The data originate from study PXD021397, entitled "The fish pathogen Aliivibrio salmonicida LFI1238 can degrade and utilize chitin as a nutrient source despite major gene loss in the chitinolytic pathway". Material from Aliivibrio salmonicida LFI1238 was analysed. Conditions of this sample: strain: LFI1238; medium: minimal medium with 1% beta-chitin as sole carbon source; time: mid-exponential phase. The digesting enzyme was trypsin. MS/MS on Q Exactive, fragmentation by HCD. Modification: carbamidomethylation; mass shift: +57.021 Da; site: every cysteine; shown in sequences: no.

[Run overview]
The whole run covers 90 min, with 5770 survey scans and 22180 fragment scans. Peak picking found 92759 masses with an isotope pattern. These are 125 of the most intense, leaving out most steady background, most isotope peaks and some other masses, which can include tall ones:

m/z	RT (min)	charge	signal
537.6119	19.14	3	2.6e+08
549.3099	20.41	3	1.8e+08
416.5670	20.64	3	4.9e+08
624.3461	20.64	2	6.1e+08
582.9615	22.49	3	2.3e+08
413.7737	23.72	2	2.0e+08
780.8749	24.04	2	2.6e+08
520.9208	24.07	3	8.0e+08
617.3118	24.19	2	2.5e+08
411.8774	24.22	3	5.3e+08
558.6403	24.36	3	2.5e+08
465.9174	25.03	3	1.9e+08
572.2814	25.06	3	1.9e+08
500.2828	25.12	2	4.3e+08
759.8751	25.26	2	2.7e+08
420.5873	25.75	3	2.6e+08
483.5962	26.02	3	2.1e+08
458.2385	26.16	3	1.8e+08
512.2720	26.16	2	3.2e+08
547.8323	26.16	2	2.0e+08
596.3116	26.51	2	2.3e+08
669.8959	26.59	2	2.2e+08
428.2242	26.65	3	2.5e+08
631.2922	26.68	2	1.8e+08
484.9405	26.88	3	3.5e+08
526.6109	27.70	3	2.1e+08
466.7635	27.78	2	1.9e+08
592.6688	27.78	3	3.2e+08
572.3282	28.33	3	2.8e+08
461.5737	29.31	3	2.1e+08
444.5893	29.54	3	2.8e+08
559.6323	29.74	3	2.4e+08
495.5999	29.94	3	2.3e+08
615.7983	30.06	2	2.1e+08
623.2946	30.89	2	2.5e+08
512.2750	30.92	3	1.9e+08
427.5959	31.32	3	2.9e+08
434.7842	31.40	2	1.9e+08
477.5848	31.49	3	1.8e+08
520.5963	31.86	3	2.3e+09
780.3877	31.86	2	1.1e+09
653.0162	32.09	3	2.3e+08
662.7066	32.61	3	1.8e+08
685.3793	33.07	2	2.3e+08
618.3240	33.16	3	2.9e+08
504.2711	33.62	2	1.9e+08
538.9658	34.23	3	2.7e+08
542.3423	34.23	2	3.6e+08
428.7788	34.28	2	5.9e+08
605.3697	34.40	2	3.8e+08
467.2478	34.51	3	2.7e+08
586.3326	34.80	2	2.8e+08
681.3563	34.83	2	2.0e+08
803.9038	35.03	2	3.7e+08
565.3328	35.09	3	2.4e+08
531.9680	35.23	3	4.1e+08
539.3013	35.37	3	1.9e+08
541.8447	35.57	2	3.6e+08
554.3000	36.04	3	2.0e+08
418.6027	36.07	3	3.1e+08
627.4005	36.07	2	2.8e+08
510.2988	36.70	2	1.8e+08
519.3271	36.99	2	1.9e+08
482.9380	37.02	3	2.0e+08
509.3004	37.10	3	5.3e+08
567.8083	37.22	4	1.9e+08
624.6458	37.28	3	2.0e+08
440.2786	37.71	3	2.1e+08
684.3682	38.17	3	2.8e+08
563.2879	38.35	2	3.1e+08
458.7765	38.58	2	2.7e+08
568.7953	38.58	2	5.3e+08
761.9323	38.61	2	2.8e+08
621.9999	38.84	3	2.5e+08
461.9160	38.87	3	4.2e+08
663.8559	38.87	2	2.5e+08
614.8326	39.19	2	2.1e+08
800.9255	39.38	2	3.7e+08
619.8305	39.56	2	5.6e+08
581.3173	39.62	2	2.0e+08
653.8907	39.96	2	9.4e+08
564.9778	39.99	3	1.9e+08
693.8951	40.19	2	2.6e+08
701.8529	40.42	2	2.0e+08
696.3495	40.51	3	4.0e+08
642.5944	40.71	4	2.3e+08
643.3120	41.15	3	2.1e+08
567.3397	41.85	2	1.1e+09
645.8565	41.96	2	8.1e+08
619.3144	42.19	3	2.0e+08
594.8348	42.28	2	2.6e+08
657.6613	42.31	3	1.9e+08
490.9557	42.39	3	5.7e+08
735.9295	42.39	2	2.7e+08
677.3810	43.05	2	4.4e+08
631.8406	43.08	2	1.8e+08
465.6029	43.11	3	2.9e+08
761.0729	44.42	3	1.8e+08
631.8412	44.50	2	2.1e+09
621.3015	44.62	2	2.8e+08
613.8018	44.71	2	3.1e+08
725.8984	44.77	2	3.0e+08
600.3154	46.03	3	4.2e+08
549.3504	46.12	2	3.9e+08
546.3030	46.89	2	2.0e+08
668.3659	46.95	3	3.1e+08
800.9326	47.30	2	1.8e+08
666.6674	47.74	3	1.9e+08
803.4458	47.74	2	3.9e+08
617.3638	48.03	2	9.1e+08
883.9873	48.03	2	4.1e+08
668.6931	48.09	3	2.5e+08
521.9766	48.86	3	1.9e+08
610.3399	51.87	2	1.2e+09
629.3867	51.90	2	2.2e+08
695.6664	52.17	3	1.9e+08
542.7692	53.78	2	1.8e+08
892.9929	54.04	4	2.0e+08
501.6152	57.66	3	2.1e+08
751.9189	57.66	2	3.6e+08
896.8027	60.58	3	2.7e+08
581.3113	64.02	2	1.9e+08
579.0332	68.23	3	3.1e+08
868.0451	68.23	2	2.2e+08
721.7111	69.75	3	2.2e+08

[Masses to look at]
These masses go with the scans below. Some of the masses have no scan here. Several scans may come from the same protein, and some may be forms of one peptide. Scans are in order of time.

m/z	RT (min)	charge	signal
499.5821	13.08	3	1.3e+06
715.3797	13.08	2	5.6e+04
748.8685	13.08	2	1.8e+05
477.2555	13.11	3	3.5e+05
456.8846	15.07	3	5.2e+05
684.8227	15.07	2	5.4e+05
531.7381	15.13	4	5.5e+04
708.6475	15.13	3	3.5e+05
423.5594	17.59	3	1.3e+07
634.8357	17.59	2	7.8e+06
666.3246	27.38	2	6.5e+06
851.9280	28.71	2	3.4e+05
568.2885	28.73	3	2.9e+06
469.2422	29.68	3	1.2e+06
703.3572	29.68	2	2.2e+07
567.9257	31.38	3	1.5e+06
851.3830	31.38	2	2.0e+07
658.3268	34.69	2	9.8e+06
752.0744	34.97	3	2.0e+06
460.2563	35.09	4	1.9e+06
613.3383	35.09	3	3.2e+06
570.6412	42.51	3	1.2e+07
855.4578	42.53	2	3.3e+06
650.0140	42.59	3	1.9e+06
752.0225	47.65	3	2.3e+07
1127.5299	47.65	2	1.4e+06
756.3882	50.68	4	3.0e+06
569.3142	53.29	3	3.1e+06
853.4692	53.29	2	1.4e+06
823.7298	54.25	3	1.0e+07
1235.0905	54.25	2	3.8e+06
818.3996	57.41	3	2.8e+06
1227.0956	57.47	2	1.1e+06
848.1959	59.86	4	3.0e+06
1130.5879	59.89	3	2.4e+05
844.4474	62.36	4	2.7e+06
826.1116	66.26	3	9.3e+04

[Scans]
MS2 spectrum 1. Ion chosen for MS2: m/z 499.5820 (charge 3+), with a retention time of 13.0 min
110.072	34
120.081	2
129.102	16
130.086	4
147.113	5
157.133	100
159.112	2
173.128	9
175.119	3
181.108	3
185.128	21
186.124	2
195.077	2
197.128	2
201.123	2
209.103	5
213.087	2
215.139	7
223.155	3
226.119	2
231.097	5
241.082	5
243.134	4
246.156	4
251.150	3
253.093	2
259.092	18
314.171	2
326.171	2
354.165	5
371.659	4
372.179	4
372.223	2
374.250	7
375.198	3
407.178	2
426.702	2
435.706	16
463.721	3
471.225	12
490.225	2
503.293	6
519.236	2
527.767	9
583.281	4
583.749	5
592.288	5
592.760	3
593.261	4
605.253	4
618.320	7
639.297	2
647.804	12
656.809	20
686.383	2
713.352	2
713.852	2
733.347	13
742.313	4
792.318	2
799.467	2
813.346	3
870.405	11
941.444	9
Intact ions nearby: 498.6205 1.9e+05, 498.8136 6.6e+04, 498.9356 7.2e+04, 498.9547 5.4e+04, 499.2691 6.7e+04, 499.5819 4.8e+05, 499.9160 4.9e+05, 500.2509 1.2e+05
First choice: AIEEIAHDDEARK (prob. 99%)
Interpreted peaks: imm. H at 110.072, y1-H2O at 129.102, y1-NH3 at 130.086, y1 at 147.113, a2 at 157.133, int(AH-CO) at 181.108, b2 at 185.128, int(AH) at 209.103, int(IE-CO) at 215.139, int(EE-CO) at 231.097, int(EE-H2O) at 241.082, int(IE) at 243.134, int(HD) at 253.093, int(EE) at 259.092, b3 at 314.171, int(IEE-H2O) at 354.165, int(IEE) at 372.179, y3 at 374.250, y7-H2O++ at 426.702, y7++ at 435.706, y8++ at 471.225, y4 at 503.293, y9++ at 527.767, y10-H2O++ at 583.281, y10++ at 592.288, y5 at 618.320, y11-H2O++ at 647.804, y11++ at 656.809, y12++ at 713.352, y12++ isotope at 713.852, y6 at 733.347, y7 at 870.405, y8 at 941.444

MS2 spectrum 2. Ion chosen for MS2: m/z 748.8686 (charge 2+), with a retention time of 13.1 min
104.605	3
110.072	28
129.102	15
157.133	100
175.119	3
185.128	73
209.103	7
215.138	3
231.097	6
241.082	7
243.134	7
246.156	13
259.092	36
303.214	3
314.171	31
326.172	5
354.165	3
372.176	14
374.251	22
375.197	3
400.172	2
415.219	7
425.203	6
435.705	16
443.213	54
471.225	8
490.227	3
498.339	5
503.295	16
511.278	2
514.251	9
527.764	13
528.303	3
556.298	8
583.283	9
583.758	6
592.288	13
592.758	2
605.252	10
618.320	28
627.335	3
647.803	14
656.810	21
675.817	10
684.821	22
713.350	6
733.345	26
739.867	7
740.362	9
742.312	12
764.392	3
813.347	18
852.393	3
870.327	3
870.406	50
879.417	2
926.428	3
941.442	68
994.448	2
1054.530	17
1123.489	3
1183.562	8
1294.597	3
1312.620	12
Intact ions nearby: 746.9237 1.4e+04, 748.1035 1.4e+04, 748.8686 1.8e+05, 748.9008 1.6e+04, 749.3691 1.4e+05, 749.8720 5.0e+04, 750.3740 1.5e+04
The same neutral mass as scan 1, at another charge and at about the same time. Shared peaks include that scan's y7, y7++, y8, y8++, y9++, y10++, y11++ and y12++.
First choice: AIEEIAHDDEARK (prob. 99%)
Interpreted peaks: imm. H at 110.072, y1-H2O at 129.102, a2 at 157.133, b2 at 185.128, int(AH) at 209.103, int(IE-CO) at 215.138, int(EE-CO) at 231.097, int(EE-H2O) at 241.082, int(IE) at 243.134, int(EE) at 259.092, y2 at 303.214, b3 at 314.171, int(IEE-H2O) at 354.165, int(IEE) at 372.176, y3 at 374.251, a4 at 415.219, b4-H2O at 425.203, y7++ at 435.705, b4 at 443.213, y8++ at 471.225, y4 at 503.295, y9++ at 527.764, a5 at 528.303, b5 at 556.298, y10-H2O++ at 583.283, y10++ at 592.288, y5 at 618.320, b6 at 627.335, y11-H2O++ at 647.803, y11++ at 656.810, b12++ at 675.817, y12++ at 713.350, y6 at 733.345, p-H2O++ at 739.867, p-NH3++ at 740.362, b7 at 764.392, y7-H2O at 852.393, y7 at 870.406, b8 at 879.417, y8 at 941.442, b9 at 994.448, y9 at 1054.530, b10 at 1123.489, y10 at 1183.562, y11-H2O at 1294.597, y11 at 1312.620

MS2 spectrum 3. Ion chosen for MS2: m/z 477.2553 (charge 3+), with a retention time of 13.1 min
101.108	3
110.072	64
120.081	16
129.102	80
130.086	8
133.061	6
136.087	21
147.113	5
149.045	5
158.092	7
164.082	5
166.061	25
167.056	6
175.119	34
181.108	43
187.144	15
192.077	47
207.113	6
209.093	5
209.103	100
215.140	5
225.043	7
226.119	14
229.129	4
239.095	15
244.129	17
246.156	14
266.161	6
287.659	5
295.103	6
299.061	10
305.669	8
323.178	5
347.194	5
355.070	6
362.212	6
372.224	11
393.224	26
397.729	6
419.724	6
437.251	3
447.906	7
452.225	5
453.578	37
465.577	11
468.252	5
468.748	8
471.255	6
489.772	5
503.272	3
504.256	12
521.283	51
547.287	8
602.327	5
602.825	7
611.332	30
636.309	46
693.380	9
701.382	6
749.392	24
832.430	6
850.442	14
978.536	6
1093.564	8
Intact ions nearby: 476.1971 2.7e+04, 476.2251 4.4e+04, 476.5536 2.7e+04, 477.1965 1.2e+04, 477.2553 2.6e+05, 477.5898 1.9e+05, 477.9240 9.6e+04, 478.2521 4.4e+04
First choice: AHKDKTLDQFAR (prob. 99%)
Interpreted peaks: imm. K at 101.108, imm. H at 110.072, imm. F at 120.081, y1-NH3 at 158.092, y1 at 175.119, a2 at 181.108, int(TL-CO) at 187.144, b2 at 209.103, int(TL) at 215.140, y2-NH3 at 229.129, int(KD) at 244.129, y2 at 246.156, int(HK) at 266.161, int(KDK) at 372.224, y3 at 393.224, b7++ at 397.729, b4 at 452.225, y11+++ at 453.578, p-H2O+++ at 471.255, y8++ at 489.772, y4-H2O at 503.272, y4-NH3 at 504.256, y4 at 521.283, y9++ at 547.287, y10-H2O++ at 602.327, y10-NH3++ at 602.825, y10++ at 611.332, y5 at 636.309, y6 at 749.392, y7-H2O at 832.430, y7 at 850.442, y8 at 978.536, y9 at 1093.564

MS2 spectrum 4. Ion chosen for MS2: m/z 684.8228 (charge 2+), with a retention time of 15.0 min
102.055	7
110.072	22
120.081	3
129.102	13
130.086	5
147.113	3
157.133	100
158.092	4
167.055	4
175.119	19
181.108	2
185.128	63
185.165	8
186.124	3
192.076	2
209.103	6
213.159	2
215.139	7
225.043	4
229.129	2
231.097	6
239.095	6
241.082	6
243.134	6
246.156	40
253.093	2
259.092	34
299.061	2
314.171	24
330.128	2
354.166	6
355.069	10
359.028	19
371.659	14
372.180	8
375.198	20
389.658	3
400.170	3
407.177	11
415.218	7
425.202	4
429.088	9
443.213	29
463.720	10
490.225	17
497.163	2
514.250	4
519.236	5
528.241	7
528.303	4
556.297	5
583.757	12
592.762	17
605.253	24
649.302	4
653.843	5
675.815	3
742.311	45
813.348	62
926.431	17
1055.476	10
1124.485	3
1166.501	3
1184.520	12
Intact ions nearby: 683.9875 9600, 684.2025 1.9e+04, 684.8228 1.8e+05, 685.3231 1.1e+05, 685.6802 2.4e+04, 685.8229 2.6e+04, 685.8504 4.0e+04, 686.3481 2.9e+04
Against scan 2, this peptide measures about 128.09 Da lighter. The peaks in common include scan 2's b2, b3, b4 and b5. Shifted by that mass: scan 2's y2 to 175.119 (y1 here), y3 to 246.156 (y2 here), y4 to 375.198 (y3 here), y5 to 490.225 (y4 here), y6 to 605.253 (y5 here).
First choice: AIEEIAHDDEAR (prob. 99%)
Interpreted peaks: imm. E at 102.055, imm. H at 110.072, a2 at 157.133, y1-NH3 at 158.092, y1 at 175.119, int(AH-CO) at 181.108, b2 at 185.128, int(AH) at 209.103, int(IE-CO) at 215.139, y2-NH3 at 229.129, int(EE-CO) at 231.097, int(EE-H2O) at 241.082, int(IE) at 243.134, y2 at 246.156, int(HD) at 253.093, int(EE) at 259.092, b3 at 314.171, y6++ at 371.659, y3 at 375.198, y7++ at 407.177, a4 at 415.218, b4-H2O at 425.202, b4 at 443.213, y8++ at 463.720, y4 at 490.225, int(HDDE) at 497.163, y9-H2O++ at 519.236, y9++ at 528.241, a5 at 528.303, b5 at 556.297, y10-H2O++ at 583.757, y10++ at 592.762, y5 at 605.253, y11++ at 649.302, p-H2O++ at 675.815, y6 at 742.311, y7 at 813.348, y8 at 926.431, y9 at 1055.476, y10-H2O at 1166.501, y10 at 1184.520

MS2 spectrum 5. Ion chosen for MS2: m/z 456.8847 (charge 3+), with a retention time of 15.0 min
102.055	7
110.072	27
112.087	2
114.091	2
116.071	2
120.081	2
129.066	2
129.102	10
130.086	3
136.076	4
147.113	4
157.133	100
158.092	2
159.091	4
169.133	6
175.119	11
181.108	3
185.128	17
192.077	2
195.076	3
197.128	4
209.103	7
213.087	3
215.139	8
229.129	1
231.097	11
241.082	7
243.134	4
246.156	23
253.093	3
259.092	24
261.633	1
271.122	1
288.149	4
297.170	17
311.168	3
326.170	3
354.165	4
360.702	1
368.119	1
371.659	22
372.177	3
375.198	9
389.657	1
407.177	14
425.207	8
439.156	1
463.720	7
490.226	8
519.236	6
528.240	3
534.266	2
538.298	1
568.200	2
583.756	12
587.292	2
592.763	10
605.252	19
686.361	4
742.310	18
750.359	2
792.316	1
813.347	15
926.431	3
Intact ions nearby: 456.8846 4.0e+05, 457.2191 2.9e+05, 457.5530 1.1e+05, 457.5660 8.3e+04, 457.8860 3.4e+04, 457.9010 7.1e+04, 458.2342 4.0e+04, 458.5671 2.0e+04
Same neutral mass as scan 4, in a different charge state and at about the same time. Shared peaks include scan 4's y6, y6++, y7, y7++, y8, y8++, y9++ and y10++.
First choice: AIEEIAHDDEAR (prob. 99%)
Interpreted peaks: imm. E at 102.055, imm. H at 110.072, imm. R-NH3 at 112.087, a2 at 157.133, y1-NH3 at 158.092, y1 at 175.119, int(AH-CO) at 181.108, b2 at 185.128, int(AH) at 209.103, int(IE-CO) at 215.139, y2-NH3 at 229.129, int(EE-CO) at 231.097, int(EE-H2O) at 241.082, int(IE) at 243.134, y2 at 246.156, int(HD) at 253.093, int(EE) at 259.092, int(IEE-H2O) at 354.165, int(HDD) at 368.119, y6++ at 371.659, int(IEE) at 372.177, y3 at 375.198, y7++ at 407.177, b4-H2O at 425.207, int(AHDD) at 439.156, y8++ at 463.720, y4 at 490.226, y9-H2O++ at 519.236, y9++ at 528.240, y10-H2O++ at 583.756, y10++ at 592.763, y5 at 605.252, y6 at 742.310, y7 at 813.347, y8 at 926.431

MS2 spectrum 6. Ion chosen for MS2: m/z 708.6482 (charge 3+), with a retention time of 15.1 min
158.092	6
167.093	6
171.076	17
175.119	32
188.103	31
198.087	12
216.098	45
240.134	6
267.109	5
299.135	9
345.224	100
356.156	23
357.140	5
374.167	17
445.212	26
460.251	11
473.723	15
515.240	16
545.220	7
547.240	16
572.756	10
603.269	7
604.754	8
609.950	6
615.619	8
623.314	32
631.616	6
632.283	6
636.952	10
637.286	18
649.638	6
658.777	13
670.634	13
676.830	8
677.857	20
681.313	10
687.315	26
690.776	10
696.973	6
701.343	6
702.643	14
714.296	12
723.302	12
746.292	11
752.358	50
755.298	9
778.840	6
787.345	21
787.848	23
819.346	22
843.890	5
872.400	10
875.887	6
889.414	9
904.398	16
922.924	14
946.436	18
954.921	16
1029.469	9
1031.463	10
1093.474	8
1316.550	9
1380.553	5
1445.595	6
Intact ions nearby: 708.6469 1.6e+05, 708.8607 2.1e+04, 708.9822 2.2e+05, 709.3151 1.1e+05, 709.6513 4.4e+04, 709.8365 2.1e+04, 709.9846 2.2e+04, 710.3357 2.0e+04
First choice: NTTGIKEGDDM(ox)GHEYDGIR (prob. 99%)
Interpreted peaks: y1-NH3 at 158.092, y1 at 175.119, a2 at 188.103, b2-H2O at 198.087, b2 at 216.098, int(HE) at 267.109, b3-H2O at 299.135, y3 at 345.224, b4-H2O at 356.156, b4-NH3 at 357.140, b4 at 374.167, y7++ at 445.212, y4 at 460.251, y8++ at 473.723, y9-CH4SO++ at 515.240, y9++ at 547.240, y10-CH4SO++ at 572.756, y16+++ at 603.269, y10++ at 604.754, y5 at 623.314, y17+++ at 636.952, y17+++ isotope at 637.286, y12-CH4SO++ at 658.777, y18+++ at 670.634, p-CH4SO+++ at 687.315, y12++ at 690.776, p-H2O+++ at 702.643, y13-CH4SO++ at 723.302, y13-H2O++ at 746.292, y6 at 752.358, y13++ at 755.298, y14-CH4SO++ at 787.345, y14-CH4SO++ isotope at 787.848, y14++ at 819.346, y15-CH4SO++ at 843.890, y16-CH4SO++ at 872.400, y15++ at 875.887, y7 at 889.414, y16++ at 904.398, y17-CH4SO++ at 922.924, y8 at 946.436, y17++ at 954.921, y9-CH4SO at 1029.469, b10 at 1031.463, y9 at 1093.474, y12-CH4SO at 1316.550, y12 at 1380.553, y13-CH4SO at 1445.595

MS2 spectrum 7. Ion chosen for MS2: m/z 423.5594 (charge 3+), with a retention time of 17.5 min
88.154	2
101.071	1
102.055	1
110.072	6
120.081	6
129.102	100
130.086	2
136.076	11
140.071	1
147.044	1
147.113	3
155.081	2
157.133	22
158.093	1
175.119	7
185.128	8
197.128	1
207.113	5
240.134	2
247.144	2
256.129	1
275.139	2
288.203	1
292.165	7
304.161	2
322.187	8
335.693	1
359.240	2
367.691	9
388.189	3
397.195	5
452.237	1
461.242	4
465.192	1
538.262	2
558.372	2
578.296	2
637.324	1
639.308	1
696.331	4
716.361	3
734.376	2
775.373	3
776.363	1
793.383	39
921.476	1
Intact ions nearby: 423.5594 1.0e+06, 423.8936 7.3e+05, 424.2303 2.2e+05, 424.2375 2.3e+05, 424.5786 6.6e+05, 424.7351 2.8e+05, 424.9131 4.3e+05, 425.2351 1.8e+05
First choice: LAYKPGTSEFR (prob. 99%)
Interpreted peaks: imm. E at 102.055, imm. F at 120.081, imm. Y at 136.076, int(PG) at 155.081, a2 at 157.133, y1-NH3 at 158.093, y1 at 175.119, b2 at 185.128, int(PGT) at 256.129, int(YK) at 292.165, y2 at 322.187, y7-H2O++ at 388.189, y7++ at 397.195, y8-H2O++ at 452.237, y8++ at 461.242, y4 at 538.262, y10++ at 578.296, y5 at 639.308, y6 at 696.331, y7-H2O at 775.373, y7-NH3 at 776.363, y7 at 793.383, y8 at 921.476

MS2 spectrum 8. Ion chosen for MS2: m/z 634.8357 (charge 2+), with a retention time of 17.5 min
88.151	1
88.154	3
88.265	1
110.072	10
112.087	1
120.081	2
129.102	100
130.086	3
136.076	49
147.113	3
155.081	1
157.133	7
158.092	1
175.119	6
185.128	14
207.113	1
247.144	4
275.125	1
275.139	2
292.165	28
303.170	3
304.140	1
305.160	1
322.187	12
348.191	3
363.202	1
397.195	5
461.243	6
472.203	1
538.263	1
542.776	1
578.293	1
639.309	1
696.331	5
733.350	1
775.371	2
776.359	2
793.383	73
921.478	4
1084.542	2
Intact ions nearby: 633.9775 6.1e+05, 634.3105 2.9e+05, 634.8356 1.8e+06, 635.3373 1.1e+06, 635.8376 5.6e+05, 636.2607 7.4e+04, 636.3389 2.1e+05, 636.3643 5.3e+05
The same neutral mass as scan 7, in a different charge state and at about the same time. The peaks in common include scan 7's y4, y5, y6, y7, y7++, y8, y8++ and y10++.
First choice: LAYKPGTSEFR (prob. 99%)
Interpreted peaks: imm. R-NH3 at 112.087, imm. F at 120.081, imm. Y at 136.076, int(PG) at 155.081, a2 at 157.133, y1-NH3 at 158.092, y1 at 175.119, b2 at 185.128, int(YK) at 292.165, y2-NH3 at 305.160, y2 at 322.187, b3 at 348.191, int(AYK) at 363.202, y7++ at 397.195, y8++ at 461.243, int(PGTSE) at 472.203, y4 at 538.263, y9++ at 542.776, y10++ at 578.293, y5 at 639.309, y6 at 696.331, y7-H2O at 775.371, y7-NH3 at 776.359, y7 at 793.383, y8 at 921.478, y9 at 1084.542

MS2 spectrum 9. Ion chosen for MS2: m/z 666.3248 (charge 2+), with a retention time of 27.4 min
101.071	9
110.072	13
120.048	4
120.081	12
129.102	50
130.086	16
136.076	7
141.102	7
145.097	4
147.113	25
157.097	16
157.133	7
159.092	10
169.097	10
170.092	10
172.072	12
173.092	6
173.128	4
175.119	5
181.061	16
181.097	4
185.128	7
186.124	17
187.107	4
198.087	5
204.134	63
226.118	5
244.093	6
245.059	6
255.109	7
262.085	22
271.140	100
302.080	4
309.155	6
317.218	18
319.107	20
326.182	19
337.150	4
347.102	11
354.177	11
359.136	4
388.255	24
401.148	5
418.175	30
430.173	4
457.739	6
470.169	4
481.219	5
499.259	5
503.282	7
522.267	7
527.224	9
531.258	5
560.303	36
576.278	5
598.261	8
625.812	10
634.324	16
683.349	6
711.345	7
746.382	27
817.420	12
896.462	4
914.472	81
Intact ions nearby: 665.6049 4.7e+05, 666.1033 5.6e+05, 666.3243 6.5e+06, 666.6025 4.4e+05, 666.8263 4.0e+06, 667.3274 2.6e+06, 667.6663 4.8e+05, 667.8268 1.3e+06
First choice: VGNM(ox)PAWGDALGK (prob. 99%)
Interpreted peaks: a2 at 129.102, y1-NH3 at 130.086, int(PA-CO) at 141.102, y1 at 147.113, b2 at 157.097, int(AL-CO) at 157.133, imm. W at 159.092, int(PA) at 169.097, int(GN) at 172.072, int(AL) at 185.128, y2-H2O at 186.124, y2-NH3 at 187.107, y2 at 204.134, int(GDA) at 244.093, int(NM(ox)) at 262.085, b3 at 271.140, y3 at 317.218, int(GNM(ox)) at 319.107, b4-CH4SO at 354.177, int(NM(ox)P) at 359.136, y4 at 388.255, b4-NH3 at 401.148, b4 at 418.175, int(NM(ox)PA) at 430.173, y9++ at 457.739, y10-CH4SO++ at 499.259, y5 at 503.282, b6-CH4SO at 522.267, int(PAWGD) at 527.224, y10++ at 531.258, y6 at 560.303, int(PAWGDA) at 598.261, p-CH4SO++ at 634.324, y7 at 746.382, y8 at 817.420, y9-H2O at 896.462, y9 at 914.472

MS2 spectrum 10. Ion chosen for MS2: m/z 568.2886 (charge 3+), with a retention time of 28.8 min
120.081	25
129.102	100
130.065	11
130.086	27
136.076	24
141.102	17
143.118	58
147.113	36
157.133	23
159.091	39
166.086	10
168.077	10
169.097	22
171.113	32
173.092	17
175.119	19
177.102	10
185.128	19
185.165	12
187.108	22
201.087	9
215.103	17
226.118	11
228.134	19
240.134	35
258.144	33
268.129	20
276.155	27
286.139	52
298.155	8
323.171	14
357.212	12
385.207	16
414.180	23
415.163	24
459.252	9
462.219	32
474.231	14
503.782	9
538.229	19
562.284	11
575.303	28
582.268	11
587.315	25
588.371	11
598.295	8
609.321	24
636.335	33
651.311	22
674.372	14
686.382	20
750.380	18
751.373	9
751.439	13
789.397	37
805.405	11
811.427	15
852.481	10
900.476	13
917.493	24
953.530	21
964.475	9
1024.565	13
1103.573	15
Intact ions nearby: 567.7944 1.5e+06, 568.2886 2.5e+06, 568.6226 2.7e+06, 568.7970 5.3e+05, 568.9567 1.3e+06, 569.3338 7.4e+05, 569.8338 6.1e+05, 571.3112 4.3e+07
First choice: QGVM(ox)PAWKDVLGEEK (prob. 99%)
Interpreted peaks: y1-H2O at 129.102, y1-NH3 at 130.086, y1 at 147.113, imm. W at 159.091, b2-H2O at 168.077, y2-H2O at 258.144, b3-NH3 at 268.129, y2 at 276.155, b4-H2O at 414.180, b4-NH3 at 415.163, y8++ at 459.252, y4 at 462.219, p-H2O+++ at 562.284, y5 at 575.303, b6-H2O at 582.268, int(PAWKD) at 598.295, y11++ at 636.335, y6 at 674.372, y13-H2O++ at 750.380, y7 at 789.397, y8 at 917.493, y9 at 1103.573
Further peaks fit a co-eluting peptide: GIDVVLSEM(ox)R (2+), giving b2 at 171.113, y1 at 175.119, b3 at 286.139, b4 at 385.207, y4 at 538.229, y5 at 651.311, y8 at 964.475

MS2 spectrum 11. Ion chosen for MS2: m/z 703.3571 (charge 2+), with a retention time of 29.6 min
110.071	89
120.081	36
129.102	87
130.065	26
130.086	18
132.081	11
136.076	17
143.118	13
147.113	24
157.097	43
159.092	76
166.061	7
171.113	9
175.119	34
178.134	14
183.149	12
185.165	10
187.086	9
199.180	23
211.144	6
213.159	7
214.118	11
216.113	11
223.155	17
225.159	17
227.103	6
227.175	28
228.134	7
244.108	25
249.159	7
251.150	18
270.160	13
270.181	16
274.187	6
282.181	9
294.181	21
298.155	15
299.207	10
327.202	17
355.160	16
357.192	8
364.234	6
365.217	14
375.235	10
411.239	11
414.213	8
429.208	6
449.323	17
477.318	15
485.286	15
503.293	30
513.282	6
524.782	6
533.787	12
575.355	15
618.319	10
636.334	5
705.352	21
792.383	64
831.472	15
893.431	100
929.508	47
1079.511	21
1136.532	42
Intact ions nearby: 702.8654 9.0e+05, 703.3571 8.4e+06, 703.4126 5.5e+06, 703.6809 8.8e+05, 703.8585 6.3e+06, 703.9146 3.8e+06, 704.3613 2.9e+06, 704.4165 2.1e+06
First choice: GVLGWTSSDQTVR (prob. 99%)
Interpreted peaks: a2 at 129.102, int(LG-CO) at 143.118, b2 at 157.097, imm. W at 159.092, int(LG) at 171.113, y1 at 175.119, int(VL-CO) at 185.165, int(VL) at 213.159, int(GW-CO) at 216.113, int(GW) at 244.108, b3 at 270.181, y2 at 274.187, a4 at 299.207, b4 at 327.202, int(LGW) at 357.192, y3 at 375.235, y4-H2O at 485.286, y4 at 503.293, b5 at 513.282, y5 at 618.319, y6 at 705.352, y7 at 792.383, y8 at 893.431, y9 at 1079.511, y10 at 1136.532

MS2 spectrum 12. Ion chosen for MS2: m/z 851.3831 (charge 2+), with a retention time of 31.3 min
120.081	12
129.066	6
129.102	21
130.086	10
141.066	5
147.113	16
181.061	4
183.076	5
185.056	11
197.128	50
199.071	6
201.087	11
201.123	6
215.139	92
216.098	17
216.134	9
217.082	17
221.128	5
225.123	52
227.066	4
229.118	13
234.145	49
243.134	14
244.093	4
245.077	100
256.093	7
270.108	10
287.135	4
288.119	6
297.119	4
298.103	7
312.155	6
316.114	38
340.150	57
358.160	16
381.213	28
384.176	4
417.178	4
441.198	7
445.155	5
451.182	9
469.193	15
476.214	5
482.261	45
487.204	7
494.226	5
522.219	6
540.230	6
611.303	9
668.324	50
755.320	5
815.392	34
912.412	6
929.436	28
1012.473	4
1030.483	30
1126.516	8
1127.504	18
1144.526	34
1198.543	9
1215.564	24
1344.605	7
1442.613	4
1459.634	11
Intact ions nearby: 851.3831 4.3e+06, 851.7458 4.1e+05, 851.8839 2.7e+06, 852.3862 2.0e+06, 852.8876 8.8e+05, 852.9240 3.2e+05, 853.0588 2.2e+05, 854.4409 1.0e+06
First choice: ELDEANTNFGETFSK (prob. 99%)
Interpreted peaks: imm. F at 120.081, y1-H2O at 129.102, y1-NH3 at 130.086, y1 at 147.113, int(EA-H2O) at 183.076, int(EA) at 201.087, int(LD-CO) at 201.123, a2 at 215.139, int(NT) at 216.098, y2-H2O at 216.134, int(DE-CO) at 217.082, b2-H2O at 225.123, int(DE-H2O) at 227.066, int(LD) at 229.118, y2 at 234.145, b2 at 243.134, int(DE) at 245.077, int(GET-H2O) at 270.108, int(ANT) at 287.135, int(GET) at 288.119, int(DEA-H2O) at 298.103, int(DEA) at 316.114, b3-H2O at 340.150, b3 at 358.160, y3 at 381.213, b4-H2O at 469.193, y4 at 482.261, b4 at 487.204, b5-H2O at 540.230, y5 at 611.303, y6 at 668.324, b7-H2O at 755.320, y7 at 815.392, y8-NH3 at 912.412, y8 at 929.436, y9-H2O at 1012.473, y9 at 1030.483, y10-H2O at 1126.516, y10-NH3 at 1127.504, y10 at 1144.526, y11-NH3 at 1198.543, y11 at 1215.564, y12 at 1344.605, y13-NH3 at 1442.613, y13 at 1459.634

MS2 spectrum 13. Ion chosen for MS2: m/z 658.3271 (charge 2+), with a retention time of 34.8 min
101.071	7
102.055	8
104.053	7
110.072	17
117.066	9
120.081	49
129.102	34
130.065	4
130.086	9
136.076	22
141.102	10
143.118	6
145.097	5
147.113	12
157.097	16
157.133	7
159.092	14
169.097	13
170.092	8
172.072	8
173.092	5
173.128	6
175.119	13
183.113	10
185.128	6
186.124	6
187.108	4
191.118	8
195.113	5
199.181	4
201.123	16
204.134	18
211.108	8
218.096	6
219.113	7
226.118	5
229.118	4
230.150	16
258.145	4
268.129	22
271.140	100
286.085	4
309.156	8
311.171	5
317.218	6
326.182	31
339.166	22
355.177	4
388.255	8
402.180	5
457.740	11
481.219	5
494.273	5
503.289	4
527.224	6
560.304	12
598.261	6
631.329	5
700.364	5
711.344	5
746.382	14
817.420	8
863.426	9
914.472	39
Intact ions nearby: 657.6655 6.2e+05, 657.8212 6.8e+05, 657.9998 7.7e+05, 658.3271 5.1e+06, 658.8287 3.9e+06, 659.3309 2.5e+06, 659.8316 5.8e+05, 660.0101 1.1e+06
Relative to scan 9, the neutral mass is about 16.00 Da lighter. The peaks in common include scan 9's y2, y3, y4, y6, y7, y8, y9 and y9++. Moved by the same mass: scan 9's b4 to 402.180.
First choice: VGNMPAWGDALGK (prob. 99%)
Interpreted peaks: imm. M at 104.053, a2 at 129.102, y1-NH3 at 130.086, int(PA-CO) at 141.102, y1 at 147.113, b2 at 157.097, int(AL-CO) at 157.133, imm. W at 159.092, int(PA) at 169.097, int(GN) at 172.072, int(AL) at 185.128, y2-H2O at 186.124, y2-NH3 at 187.108, y2 at 204.134, b3 at 271.140, y3 at 317.218, int(PAW) at 355.177, y4 at 388.255, b4 at 402.180, y9++ at 457.740, b5-H2O at 481.219, int(PAWGD) at 527.224, y6 at 560.304, int(PAWGDA) at 598.261, y7 at 746.382, y8 at 817.420, y9 at 914.472

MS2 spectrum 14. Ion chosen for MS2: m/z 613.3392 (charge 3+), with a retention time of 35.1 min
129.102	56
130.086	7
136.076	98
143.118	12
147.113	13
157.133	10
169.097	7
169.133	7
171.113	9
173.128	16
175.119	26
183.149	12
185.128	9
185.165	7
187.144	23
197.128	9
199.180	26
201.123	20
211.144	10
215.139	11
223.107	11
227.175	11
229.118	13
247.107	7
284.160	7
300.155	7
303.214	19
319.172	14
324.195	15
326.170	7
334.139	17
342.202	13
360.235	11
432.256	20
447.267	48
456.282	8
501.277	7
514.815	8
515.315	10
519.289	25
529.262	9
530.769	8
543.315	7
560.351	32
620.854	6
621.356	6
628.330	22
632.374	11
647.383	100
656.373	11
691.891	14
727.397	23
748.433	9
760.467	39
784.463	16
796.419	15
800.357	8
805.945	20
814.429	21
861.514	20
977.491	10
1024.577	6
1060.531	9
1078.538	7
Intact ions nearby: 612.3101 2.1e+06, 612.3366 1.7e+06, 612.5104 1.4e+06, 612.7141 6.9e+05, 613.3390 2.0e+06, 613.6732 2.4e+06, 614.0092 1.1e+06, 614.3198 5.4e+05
First choice: DGVKEVVSYTLSLSGRK (prob. 99%)
Interpreted peaks: y1-H2O at 129.102, y1-NH3 at 130.086, imm. Y at 136.076, y1 at 147.113, int(LS-CO) at 173.128, int(TL-CO) at 187.144, int(TL-H2O) at 197.128, int(LS) at 201.123, int(TL) at 215.139, int(EV) at 229.118, y2 at 303.214, y6++ at 324.195, y3 at 360.235, y4 at 447.267, int(VKEV) at 456.282, b5 at 529.262, b10-H2O++ at 530.769, y5 at 560.351, b6 at 628.330, y6 at 647.383, b7 at 727.397, y7 at 760.467, b8-H2O at 796.419, b8 at 814.429, y8 at 861.514, b9 at 977.491, y9 at 1024.577, b10-H2O at 1060.531, b10 at 1078.538

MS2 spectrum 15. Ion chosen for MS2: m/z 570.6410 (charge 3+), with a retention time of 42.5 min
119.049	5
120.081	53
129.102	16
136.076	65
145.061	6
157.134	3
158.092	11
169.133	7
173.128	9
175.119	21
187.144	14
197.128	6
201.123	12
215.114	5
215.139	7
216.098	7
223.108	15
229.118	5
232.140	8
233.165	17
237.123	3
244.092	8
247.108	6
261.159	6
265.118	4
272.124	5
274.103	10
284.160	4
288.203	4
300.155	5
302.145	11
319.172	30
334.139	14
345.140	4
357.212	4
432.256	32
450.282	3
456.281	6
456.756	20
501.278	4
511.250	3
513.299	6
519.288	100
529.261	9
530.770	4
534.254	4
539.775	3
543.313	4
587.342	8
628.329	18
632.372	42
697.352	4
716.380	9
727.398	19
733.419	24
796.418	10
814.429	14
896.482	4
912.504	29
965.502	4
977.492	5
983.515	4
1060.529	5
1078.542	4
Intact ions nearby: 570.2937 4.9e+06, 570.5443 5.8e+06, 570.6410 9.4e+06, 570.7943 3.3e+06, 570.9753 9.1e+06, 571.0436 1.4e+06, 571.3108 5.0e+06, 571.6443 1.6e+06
Against scan 14, the neutral mass is about 128.09 Da lighter. Shared peaks include that scan's b5, b6, b7, b8, b9 and b10. Shifted by that mass: scan 14's y2 to 175.119 (y1 here), y3 to 232.140 (y2 here), y4 to 319.172 (y3 here), y5 to 432.256 (y4 here), y6 to 519.288 (y5 here).
First choice: DGVKEVVSYTLSLSGR (prob. 99%)
Interpreted peaks: imm. Y at 136.076, a2 at 145.061, y1-NH3 at 158.092, int(LS-CO) at 173.128, y1 at 175.119, int(TL-CO) at 187.144, int(TL-H2O) at 197.128, int(LS) at 201.123, y2-NH3 at 215.114, int(TL) at 215.139, int(EV) at 229.118, y2 at 232.140, int(YT-CO) at 237.123, int(YT-H2O) at 247.108, int(YT) at 265.118, b3 at 272.124, y3-NH3 at 302.145, y3 at 319.172, int(VKE) at 357.212, y4 at 432.256, int(VKEV) at 456.281, y5-H2O at 501.278, b5-H2O at 511.250, y5 at 519.288, b5 at 529.261, b10-H2O++ at 530.770, b10++ at 539.775, b6 at 628.329, y6 at 632.372, b7 at 727.398, y7 at 733.419, b8-H2O at 796.418, b8 at 814.429, y8 at 896.482, y9-H2O at 965.502, b9 at 977.492, y9 at 983.515, b10-H2O at 1060.529, b10 at 1078.542
Further peaks fit a co-eluting peptide: FLSGELDFTNELPVEHFKR (4+), giving b2 at 261.159, y3 at 450.282, b5 at 534.254, y4 at 587.342, y5 at 716.380, y7 at 912.504

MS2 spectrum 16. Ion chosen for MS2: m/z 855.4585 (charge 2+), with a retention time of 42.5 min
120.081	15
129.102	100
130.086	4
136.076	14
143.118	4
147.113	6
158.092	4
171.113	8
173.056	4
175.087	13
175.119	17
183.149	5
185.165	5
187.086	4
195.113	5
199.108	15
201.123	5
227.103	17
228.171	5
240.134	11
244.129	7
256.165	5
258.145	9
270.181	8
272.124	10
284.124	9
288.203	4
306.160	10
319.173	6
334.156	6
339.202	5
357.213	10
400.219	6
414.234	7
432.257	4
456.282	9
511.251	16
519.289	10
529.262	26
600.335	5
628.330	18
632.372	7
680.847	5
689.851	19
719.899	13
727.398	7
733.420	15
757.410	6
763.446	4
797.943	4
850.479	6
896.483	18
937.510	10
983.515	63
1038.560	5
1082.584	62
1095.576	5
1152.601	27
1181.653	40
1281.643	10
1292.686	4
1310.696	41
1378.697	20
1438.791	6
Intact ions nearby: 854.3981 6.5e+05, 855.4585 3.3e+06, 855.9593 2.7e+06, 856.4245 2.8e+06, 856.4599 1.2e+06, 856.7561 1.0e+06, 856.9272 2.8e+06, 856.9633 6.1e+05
Same neutral mass as scan 15, in a different charge state and at about the same time. The peaks in common include scan 15's y1, y3, y4, y5, y6, y7, y8 and y9.
First choice: DGVKEVVSYTLSLSGR (prob. 99%)
Interpreted peaks: imm. Y at 136.076, y1-NH3 at 158.092, b2 at 173.056, y1 at 175.119, int(LS) at 201.123, int(VK) at 228.171, int(KE-H2O) at 240.134, a3 at 244.129, int(KE) at 258.145, b3 at 272.124, y3 at 319.173, int(VKE-H2O) at 339.202, int(VKE) at 357.213, b4 at 400.219, int(GVKE) at 414.234, y4 at 432.257, int(VKEV) at 456.282, b5-H2O at 511.251, y5 at 519.289, b5 at 529.262, a6 at 600.335, b6 at 628.330, y6 at 632.372, y13++ at 719.899, b7 at 727.398, y7 at 733.420, y15++ at 797.943, y8 at 896.483, y9 at 983.515, y10 at 1082.584, y11 at 1181.653, y12-H2O at 1292.686, y12 at 1310.696, y13 at 1438.791
Further peaks fit a co-eluting peptide: FWPEGGTSSYQALIR (2+), giving y2 at 288.203, b2 at 334.156, y6 at 763.446, y7 at 850.479, y8 at 937.510, y9 at 1038.560, y10 at 1095.576, y11 at 1152.601, y12 at 1281.643, y13 at 1378.697

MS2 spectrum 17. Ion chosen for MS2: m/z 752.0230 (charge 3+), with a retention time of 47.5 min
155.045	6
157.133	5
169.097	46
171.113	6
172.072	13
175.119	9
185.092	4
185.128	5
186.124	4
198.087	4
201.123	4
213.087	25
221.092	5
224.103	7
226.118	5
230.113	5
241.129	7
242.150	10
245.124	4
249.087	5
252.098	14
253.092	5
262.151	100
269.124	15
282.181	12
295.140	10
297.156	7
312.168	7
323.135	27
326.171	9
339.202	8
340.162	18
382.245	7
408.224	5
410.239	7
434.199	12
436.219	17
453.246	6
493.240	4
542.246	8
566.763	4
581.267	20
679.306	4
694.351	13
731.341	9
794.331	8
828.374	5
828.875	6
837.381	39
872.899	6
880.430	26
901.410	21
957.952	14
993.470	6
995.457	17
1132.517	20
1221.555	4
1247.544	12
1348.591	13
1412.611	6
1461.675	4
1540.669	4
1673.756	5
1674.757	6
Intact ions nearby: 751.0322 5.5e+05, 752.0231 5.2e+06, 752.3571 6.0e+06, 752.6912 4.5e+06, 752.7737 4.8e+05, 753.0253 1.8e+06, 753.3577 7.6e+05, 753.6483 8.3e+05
First choice: GNPALGAPDLTDHDWLFGDSR (prob. 99%)
Interpreted peaks: b2-NH3 at 155.045, int(AL-CO) at 157.133, int(PA) at 169.097, int(LG) at 171.113, b2 at 172.072, y1 at 175.119, int(PD-CO) at 185.092, int(AL) at 185.128, int(PD) at 213.087, int(GAP) at 226.118, a3 at 241.129, int(ALG) at 242.150, y2-NH3 at 245.124, b3-NH3 at 252.098, int(DH) at 253.092, y2 at 262.151, b3 at 269.124, int(PAL) at 282.181, a4 at 312.168, b4-NH3 at 323.135, int(PDL) at 326.171, int(PALG) at 339.202, b4 at 340.162, int(PALGA) at 410.239, y4 at 434.199, b5-NH3 at 436.219, b5 at 453.246, b6-NH3 at 493.240, int(PDLTD) at 542.246, y9++ at 566.763, y5 at 581.267, b14-NH3++ at 679.306, y6 at 694.351, y12++ at 731.341, y14-H2O++ at 828.374, y14-H2O++ isotope at 828.875, y14++ at 837.381, y15++ at 872.899, y7 at 880.430, y16++ at 901.410, y17++ at 957.952, y18++ at 993.470, y8 at 995.457, y9 at 1132.517, y10 at 1247.544, y11 at 1348.591, y12 at 1461.675, y14 at 1673.756, y14 isotope at 1674.757

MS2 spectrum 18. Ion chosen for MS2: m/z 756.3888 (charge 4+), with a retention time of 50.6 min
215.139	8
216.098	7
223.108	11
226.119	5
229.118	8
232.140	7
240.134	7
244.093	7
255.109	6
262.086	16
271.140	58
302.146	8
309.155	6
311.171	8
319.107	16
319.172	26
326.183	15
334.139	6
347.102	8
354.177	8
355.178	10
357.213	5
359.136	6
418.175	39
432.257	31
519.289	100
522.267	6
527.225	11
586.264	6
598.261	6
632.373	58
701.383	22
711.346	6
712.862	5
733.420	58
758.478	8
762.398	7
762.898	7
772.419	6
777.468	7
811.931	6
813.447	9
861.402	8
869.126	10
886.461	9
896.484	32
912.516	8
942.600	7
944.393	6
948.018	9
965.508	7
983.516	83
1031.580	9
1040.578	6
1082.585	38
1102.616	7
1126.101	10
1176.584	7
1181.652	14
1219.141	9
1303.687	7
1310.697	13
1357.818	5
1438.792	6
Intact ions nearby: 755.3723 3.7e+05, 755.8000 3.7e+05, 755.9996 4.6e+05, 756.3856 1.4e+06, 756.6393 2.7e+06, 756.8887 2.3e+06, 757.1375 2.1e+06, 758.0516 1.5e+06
Relative to scan 16, this peptide measures about 1312.62 Da heavier. The peaks in common include scan 16's y6, y7, y8, y9, y10, y11, y12 and y13.
First choice: VGNM(ox)PAWGDALGKDGVKEVVSYTLSLSGR (prob. 99%)
Interpreted peaks: int(TL) at 215.139, int(EV) at 229.118, y2 at 232.140, int(GDA) at 244.093, int(NM(ox)) at 262.086, b3 at 271.140, y3-NH3 at 302.146, int(GNM(ox)) at 319.107, y3 at 319.172, b4-CH4SO at 354.177, int(PAW) at 355.178, int(VKE) at 357.213, int(NM(ox)P) at 359.136, b4 at 418.175, y4 at 432.257, y5 at 519.289, b6-CH4SO at 522.267, int(PAWGD) at 527.225, b6 at 586.264, int(PAWGDA) at 598.261, y6 at 632.373, y7 at 733.420, y25+++ at 869.126, y8 at 896.484, b9 at 944.393, y18++ at 948.018, y9-H2O at 965.508, y9 at 983.516, y10 at 1082.585, y22++ at 1126.101, y11 at 1181.652, y23++ at 1219.141, y12 at 1310.697, y13 at 1438.792

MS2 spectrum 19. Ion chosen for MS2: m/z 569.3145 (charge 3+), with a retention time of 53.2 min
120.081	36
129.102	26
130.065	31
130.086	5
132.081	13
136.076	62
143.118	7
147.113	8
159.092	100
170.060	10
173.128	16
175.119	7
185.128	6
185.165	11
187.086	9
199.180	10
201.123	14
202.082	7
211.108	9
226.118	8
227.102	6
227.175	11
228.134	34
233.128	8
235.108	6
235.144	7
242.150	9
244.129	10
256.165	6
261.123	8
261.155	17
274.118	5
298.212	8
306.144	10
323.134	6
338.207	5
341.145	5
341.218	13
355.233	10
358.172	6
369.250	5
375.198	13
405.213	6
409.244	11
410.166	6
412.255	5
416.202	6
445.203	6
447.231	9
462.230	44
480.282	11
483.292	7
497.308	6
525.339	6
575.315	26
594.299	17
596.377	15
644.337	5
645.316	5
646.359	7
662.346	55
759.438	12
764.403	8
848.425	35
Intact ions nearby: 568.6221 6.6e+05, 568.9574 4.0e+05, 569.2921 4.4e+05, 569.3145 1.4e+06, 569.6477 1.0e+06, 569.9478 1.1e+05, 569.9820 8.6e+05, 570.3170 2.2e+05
First choice: VQLLAAYVWSLSNNK (prob. 99%)
Interpreted peaks: y1-H2O at 129.102, y1-NH3 at 130.086, imm. Y at 136.076, y1 at 147.113, imm. W at 159.092, int(SL-CO) at 173.128, int(LA) at 185.128, int(LL-CO) at 199.180, int(SL) at 201.123, int(SN) at 202.082, b2-NH3 at 211.108, int(LL) at 227.175, b2 at 228.134, int(AY) at 235.108, int(QL) at 242.150, y2-NH3 at 244.129, int(LAA) at 256.165, y2 at 261.155, int(WS) at 274.118, int(LLA) at 298.212, int(AAY) at 306.144, b3 at 341.218, int(QLL) at 355.233, y3-NH3 at 358.172, int(LLAA) at 369.250, y3 at 375.198, int(AAYV) at 405.213, y7-NH3++ at 416.202, y4-NH3 at 445.203, y4 at 462.230, b5 at 525.339, y5 at 575.315, b6 at 596.377, y6-H2O at 644.337, y6-NH3 at 645.316, y6 at 662.346, b7 at 759.438, y7 at 848.425

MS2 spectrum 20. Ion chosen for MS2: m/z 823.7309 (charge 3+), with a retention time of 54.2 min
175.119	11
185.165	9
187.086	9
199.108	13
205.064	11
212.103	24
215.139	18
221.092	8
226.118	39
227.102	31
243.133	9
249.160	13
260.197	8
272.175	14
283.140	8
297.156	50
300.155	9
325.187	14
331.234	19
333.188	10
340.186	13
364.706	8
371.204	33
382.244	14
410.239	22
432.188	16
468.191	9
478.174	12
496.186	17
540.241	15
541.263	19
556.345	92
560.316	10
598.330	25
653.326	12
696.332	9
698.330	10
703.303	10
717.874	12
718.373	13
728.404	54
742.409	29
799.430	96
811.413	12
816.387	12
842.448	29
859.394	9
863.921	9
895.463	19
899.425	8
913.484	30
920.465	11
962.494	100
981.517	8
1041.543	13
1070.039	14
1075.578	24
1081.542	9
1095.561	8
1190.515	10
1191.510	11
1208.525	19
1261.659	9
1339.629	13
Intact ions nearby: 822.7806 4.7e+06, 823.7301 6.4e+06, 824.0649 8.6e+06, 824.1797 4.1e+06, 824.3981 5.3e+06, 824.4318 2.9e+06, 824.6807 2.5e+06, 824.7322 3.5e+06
First choice: GM(ox)SGFPNLTDTAWLYGGEPQAIK (prob. 90%)
Interpreted peaks: b2 at 205.064, y2 at 260.197, int(PQA) at 297.156, int(PNL) at 325.187, y3 at 331.234, int(PQAI) at 410.239, b5-CH4SO at 432.188, a5 at 468.191, b5-H2O at 478.174, b5 at 496.186, int(PNLTD) at 541.263, y5 at 556.345, y7 at 742.409, y8 at 799.430, y9 at 962.494, y10 at 1075.578, b12-H2O at 1190.515, b12-H2O isotope at 1191.510, b12 at 1208.525, y11 at 1261.659
Further peaks fit a co-eluting peptide: VIPELNGLLTGM(ox)AFR (2+), giving y1 at 175.119, y6 at 698.330, y7 at 811.413, y9 at 981.517, y10 at 1095.561

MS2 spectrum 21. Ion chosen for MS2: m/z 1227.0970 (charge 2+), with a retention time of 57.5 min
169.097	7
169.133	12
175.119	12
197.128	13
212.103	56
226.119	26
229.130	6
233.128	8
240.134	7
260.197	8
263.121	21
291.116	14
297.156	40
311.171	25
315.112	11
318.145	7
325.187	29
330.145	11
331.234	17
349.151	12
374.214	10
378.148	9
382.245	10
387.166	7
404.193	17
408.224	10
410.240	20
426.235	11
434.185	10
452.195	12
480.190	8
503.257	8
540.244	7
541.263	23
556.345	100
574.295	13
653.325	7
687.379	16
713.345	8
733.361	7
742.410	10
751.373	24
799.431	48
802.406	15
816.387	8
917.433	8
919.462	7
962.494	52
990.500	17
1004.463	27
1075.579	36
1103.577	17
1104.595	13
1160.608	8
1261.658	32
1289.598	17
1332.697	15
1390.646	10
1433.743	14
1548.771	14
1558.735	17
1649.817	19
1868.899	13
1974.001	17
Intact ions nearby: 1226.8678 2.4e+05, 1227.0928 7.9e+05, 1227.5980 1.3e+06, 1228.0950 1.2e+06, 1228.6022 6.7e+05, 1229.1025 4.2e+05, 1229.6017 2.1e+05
Compared with scan 20, the neutral mass is about 15.99 Da lighter. Shared peaks include that scan's y2, y3, y5, y7, y8, y9, y10 and y11. Shifted by that mass: scan 20's b5 to 480.190.
First choice: GMSGFPNLTDTAWLYGGEPQAIK (prob. 99%)
Interpreted peaks: y2 at 260.197, int(PQA) at 297.156, b4-H2O at 315.112, int(PNL) at 325.187, y3 at 331.234, int(PQAI) at 410.240, int(PNLT) at 426.235, a5 at 452.195, b5 at 480.190, int(PNLTD) at 541.263, y5 at 556.345, y7 at 742.410, y8 at 799.431, y9 at 962.494, y10 at 1075.579, y11 at 1261.658, y12 at 1332.697, y13 at 1433.743, y14 at 1548.771, y15 at 1649.817, y18 at 1974.001

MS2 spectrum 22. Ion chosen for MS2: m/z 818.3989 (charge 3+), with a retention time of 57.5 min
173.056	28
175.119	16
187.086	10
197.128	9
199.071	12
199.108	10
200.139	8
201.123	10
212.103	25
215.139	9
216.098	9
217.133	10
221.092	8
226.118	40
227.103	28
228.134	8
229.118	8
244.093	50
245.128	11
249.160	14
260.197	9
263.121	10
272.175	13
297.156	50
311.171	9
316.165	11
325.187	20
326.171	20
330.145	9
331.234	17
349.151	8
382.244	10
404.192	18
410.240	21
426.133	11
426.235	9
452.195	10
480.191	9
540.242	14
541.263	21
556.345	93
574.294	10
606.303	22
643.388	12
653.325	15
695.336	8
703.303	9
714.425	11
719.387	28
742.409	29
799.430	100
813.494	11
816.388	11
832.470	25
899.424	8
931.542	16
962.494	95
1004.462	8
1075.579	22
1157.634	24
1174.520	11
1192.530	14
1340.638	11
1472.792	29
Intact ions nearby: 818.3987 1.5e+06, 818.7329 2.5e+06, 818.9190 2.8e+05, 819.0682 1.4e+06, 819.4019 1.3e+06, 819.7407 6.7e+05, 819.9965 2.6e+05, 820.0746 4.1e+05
The same neutral mass as scan 21, at another charge and at about the same time. Shared peaks include scan 21's b5, y2, y3, y5, y7, y8, y9 and y10.
First choice: GMSGFPNLTDTAWLYGGEPQAIK (prob. 90%)
Interpreted peaks: int(GGE) at 244.093, y2 at 260.197, int(PQA) at 297.156, int(PNL) at 325.187, y3 at 331.234, int(PQAI) at 410.240, int(PNLT) at 426.235, a5 at 452.195, b5 at 480.191, int(PNLTD) at 541.263, y5 at 556.345, y7 at 742.409, y8 at 799.430, y9 at 962.494, y10 at 1075.579, b12-H2O at 1174.520, b12 at 1192.530

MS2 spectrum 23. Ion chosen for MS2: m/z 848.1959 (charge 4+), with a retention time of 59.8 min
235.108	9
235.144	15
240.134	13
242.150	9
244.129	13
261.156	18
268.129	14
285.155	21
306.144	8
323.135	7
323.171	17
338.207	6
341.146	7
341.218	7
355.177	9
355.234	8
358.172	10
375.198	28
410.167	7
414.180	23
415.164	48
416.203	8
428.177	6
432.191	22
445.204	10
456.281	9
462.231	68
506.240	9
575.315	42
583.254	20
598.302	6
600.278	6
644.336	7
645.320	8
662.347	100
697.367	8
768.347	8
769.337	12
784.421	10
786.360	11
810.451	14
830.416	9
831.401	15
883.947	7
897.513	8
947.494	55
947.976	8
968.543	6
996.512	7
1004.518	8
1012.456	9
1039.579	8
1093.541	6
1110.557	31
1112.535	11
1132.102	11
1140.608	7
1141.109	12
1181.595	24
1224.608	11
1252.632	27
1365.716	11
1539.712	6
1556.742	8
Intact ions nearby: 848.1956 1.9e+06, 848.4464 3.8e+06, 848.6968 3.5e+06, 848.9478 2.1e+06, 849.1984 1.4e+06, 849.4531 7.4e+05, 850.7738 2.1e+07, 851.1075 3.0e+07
Compared with scan 19, this peptide measures about 1683.83 Da heavier. Recurring here: scan 19's y2, y3, y4, y5 and y6.
First choice: QGVM(ox)PAWKDVLGEEKVQLLAAYVWSLSNNK (prob. 99%)
Interpreted peaks: int(AY) at 235.108, int(QL) at 242.150, y2-NH3 at 244.129, y2 at 261.156, b3-NH3 at 268.129, b3 at 285.155, int(AAY) at 306.144, int(VQL) at 341.218, int(PAW) at 355.177, int(QLL) at 355.234, y3-NH3 at 358.172, y3 at 375.198, b4-H2O at 414.180, b4-NH3 at 415.164, y7-NH3++ at 416.203, b4 at 432.191, y4-NH3 at 445.204, int(KDVL) at 456.281, y4 at 462.231, b9-H2O++ at 506.240, y5 at 575.315, b6-NH3 at 583.254, int(PAWKD) at 598.302, b6 at 600.278, y6-H2O at 644.336, y6-NH3 at 645.320, y6 at 662.347, int(PAWKDV) at 697.367, b7-H2O at 768.347, b7-NH3 at 769.337, b7 at 786.360, y7-H2O at 830.416, y7-NH3 at 831.401, b16-NH3++ at 883.947, y8 at 947.494, b17-NH3++ at 947.976, b18-NH3++ at 1004.518, b9-NH3 at 1012.456, y9 at 1110.557, b21-NH3++ at 1132.102, b21++ at 1140.608, b21++ isotope at 1141.109, y10 at 1181.595, b11-NH3 at 1224.608, y11 at 1252.632, y12 at 1365.716, b14-NH3 at 1539.712, b14 at 1556.742

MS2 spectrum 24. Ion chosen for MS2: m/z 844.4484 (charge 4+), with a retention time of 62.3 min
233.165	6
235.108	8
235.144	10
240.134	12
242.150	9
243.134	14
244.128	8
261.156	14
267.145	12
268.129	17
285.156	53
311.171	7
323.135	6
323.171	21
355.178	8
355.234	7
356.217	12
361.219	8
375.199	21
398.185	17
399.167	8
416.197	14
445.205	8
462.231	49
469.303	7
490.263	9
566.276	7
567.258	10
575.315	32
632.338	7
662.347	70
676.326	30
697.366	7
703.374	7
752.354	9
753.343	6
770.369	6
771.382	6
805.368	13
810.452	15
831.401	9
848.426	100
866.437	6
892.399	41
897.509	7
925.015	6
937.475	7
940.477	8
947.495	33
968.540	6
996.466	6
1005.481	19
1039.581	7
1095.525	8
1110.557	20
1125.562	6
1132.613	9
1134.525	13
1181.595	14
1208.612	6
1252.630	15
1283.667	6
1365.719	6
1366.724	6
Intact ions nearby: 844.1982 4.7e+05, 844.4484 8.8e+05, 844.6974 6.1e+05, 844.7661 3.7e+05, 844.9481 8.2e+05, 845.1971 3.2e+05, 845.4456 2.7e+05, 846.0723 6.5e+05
First choice: QGVMPAWKDVLGEEKVQLLAAYVWSLSNNK as its M+1 isotope (prob. 90%)
Interpreted peaks: int(AY) at 235.108, int(QL) at 242.150, y2-NH3 at 244.128, y2 at 261.156, b3-H2O at 267.145, b3-NH3 at 268.129, b3 at 285.156, int(PAW) at 355.178, int(QLL) at 355.234, y3 at 375.199, b4-H2O at 398.185, b4-NH3 at 399.167, b4 at 416.197, y4-NH3 at 445.205, y4 at 462.231, b6-H2O at 566.276, b6-NH3 at 567.258, y5 at 575.315, y6 at 662.347, int(PAWKDV) at 697.366, b7-H2O at 752.354, b7-NH3 at 753.343, b7 at 770.369, y7-NH3 at 831.401, y7 at 848.426, y8 at 947.495, b9-NH3 at 996.466, b10-NH3 at 1095.525, y9 at 1110.557, b21++ at 1132.613, y10 at 1181.595, b11-NH3 at 1208.612, y11 at 1252.630, y12 at 1365.719, y12 isotope at 1366.724

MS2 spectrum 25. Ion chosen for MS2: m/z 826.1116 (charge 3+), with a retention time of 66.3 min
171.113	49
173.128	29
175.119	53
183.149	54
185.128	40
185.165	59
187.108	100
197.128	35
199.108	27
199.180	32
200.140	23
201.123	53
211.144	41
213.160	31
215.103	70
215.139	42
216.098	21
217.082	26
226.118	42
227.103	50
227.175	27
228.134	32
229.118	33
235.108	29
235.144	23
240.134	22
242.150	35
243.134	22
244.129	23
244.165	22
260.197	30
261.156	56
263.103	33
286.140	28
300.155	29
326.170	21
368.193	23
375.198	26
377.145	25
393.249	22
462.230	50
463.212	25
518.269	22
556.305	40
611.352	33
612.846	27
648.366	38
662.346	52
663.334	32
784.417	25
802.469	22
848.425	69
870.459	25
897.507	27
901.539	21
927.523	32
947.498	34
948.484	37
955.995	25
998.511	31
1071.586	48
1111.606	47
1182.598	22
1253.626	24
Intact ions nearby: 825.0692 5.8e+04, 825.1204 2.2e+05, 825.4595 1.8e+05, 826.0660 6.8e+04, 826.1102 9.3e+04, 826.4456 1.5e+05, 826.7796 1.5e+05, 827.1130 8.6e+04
Against scan 19, the neutral mass is about 770.39 Da heavier. Recurring here: that scan's y2, y3, y4, y6 and y7. Moved by the same mass: that scan's b2 to 998.511 (b9 here), b3 to 1111.606 (b10 here).
First choice: DVLGEEKVQLLAAYVWSLSNNK (prob. 99%)
Interpreted peaks: a2 at 187.108, b2 at 215.103, y2-NH3 at 244.129, y2 at 261.156, int(LGE) at 300.155, y3 at 375.198, y4 at 462.230, b10++ at 556.305, b11++ at 612.846, b12++ at 648.366, y6 at 662.346, y7 at 848.425, b8 at 870.459, y8 at 947.498, b9 at 998.511, b10 at 1111.606

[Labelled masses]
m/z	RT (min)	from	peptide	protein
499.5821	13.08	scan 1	AIEEIAHDDEARK	Cbb3-type cytochrome c oxidase subunit (B6ELT3)
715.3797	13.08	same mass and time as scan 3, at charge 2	AHKDKTLDQFAR	Cbb3-type cytochrome c oxidase subunit (B6ELT3)
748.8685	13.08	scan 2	AIEEIAHDDEARK	Cbb3-type cytochrome c oxidase subunit (B6ELT3)
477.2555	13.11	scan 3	AHKDKTLDQFAR	Cbb3-type cytochrome c oxidase subunit (B6ELT3)
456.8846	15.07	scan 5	AIEEIAHDDEAR	Cbb3-type cytochrome c oxidase subunit (B6ELT3)
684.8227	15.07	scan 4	AIEEIAHDDEAR	Cbb3-type cytochrome c oxidase subunit (B6ELT3)
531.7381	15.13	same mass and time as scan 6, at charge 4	NTTGIKEGDDM(ox)GHEYDGIR	Cbb3-type cytochrome c oxidase subunit (B6ELT3)
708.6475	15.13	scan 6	NTTGIKEGDDM(ox)GHEYDGIR	Cbb3-type cytochrome c oxidase subunit (B6ELT3)
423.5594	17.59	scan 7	LAYKPGTSEFR	Cbb3-type cytochrome c oxidase subunit (B6ELT3)
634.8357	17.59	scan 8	LAYKPGTSEFR	Cbb3-type cytochrome c oxidase subunit (B6ELT3)
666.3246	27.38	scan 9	VGNM(ox)PAWGDALGK	Cbb3-type cytochrome c oxidase subunit (B6ELT3)
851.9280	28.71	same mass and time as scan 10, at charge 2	QGVM(ox)PAWKDVLGEEK	Cbb3-type cytochrome c oxidase subunit (B6ELT3)
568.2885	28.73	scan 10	QGVM(ox)PAWKDVLGEEK	Cbb3-type cytochrome c oxidase subunit (B6ELT3)
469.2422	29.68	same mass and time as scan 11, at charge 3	GVLGWTSSDQTVR	Cbb3-type cytochrome c oxidase subunit (B6ELT3)
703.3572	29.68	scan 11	GVLGWTSSDQTVR	Cbb3-type cytochrome c oxidase subunit (B6ELT3)
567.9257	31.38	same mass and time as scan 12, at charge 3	ELDEANTNFGETFSK	Cbb3-type cytochrome c oxidase subunit (B6ELT3)
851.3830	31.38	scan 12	ELDEANTNFGETFSK	Cbb3-type cytochrome c oxidase subunit (B6ELT3)
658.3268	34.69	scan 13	VGNMPAWGDALGK	Cbb3-type cytochrome c oxidase subunit (B6ELT3)
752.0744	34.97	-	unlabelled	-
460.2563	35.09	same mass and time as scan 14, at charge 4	DGVKEVVSYTLSLSGRK	Cbb3-type cytochrome c oxidase subunit (B6ELT3)
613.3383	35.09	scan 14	DGVKEVVSYTLSLSGRK	Cbb3-type cytochrome c oxidase subunit (B6ELT3)
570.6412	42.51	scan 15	DGVKEVVSYTLSLSGR	Cbb3-type cytochrome c oxidase subunit (B6ELT3)
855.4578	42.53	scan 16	DGVKEVVSYTLSLSGR	Cbb3-type cytochrome c oxidase subunit (B6ELT3)
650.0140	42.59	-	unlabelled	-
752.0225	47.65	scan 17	GNPALGAPDLTDHDWLFGDSR	Cbb3-type cytochrome c oxidase subunit (B6ELT3)
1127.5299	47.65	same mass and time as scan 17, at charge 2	GNPALGAPDLTDHDWLFGDSR	Cbb3-type cytochrome c oxidase subunit (B6ELT3)
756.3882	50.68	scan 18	VGNM(ox)PAWGDALGKDGVKEVVSYTLSLSGR	Cbb3-type cytochrome c oxidase subunit (B6ELT3)
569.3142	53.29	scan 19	VQLLAAYVWSLSNNK	Cbb3-type cytochrome c oxidase subunit (B6ELT3)
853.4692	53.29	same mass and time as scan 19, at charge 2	VQLLAAYVWSLSNNK	Cbb3-type cytochrome c oxidase subunit (B6ELT3)
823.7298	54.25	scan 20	GM(ox)SGFPNLTDTAWLYGGEPQAIK	Cbb3-type cytochrome c oxidase subunit (B6ELT3)
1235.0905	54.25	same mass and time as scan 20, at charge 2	GM(ox)SGFPNLTDTAWLYGGEPQAIK	Cbb3-type cytochrome c oxidase subunit (B6ELT3)
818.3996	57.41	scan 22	GMSGFPNLTDTAWLYGGEPQAIK	Cbb3-type cytochrome c oxidase subunit (B6ELT3)
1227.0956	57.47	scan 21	GMSGFPNLTDTAWLYGGEPQAIK	Cbb3-type cytochrome c oxidase subunit (B6ELT3)
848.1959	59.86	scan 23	QGVM(ox)PAWKDVLGEEKVQLLAAYVWSLSNNK	Cbb3-type cytochrome c oxidase subunit (B6ELT3)
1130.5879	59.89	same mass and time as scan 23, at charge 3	QGVM(ox)PAWKDVLGEEKVQLLAAYVWSLSNNK	Cbb3-type cytochrome c oxidase subunit (B6ELT3)
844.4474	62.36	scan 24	QGVMPAWKDVLGEEKVQLLAAYVWSLSNNK as its M+1 isotope	Cbb3-type cytochrome c oxidase subunit (B6ELT3)
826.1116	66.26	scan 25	DVLGEEKVQLLAAYVWSLSNNK	Cbb3-type cytochrome c oxidase subunit (B6ELT3)

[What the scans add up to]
- Scans 1, 2, 3, 4, 5, 6, 7, 8, 9, 10, 11, 12, 13, 14, 15, 16, 17, 18, 19, 20, 21, 22, 23, 24 and 25: 17 peptides of Cbb3-type cytochrome c oxidase subunit (VSAL_I1566, B6ELT3). These scans cover residues 30-48, 84-96, 108-158, 178-200, 208-237, 263-283 and 295-324 of its 324 residues.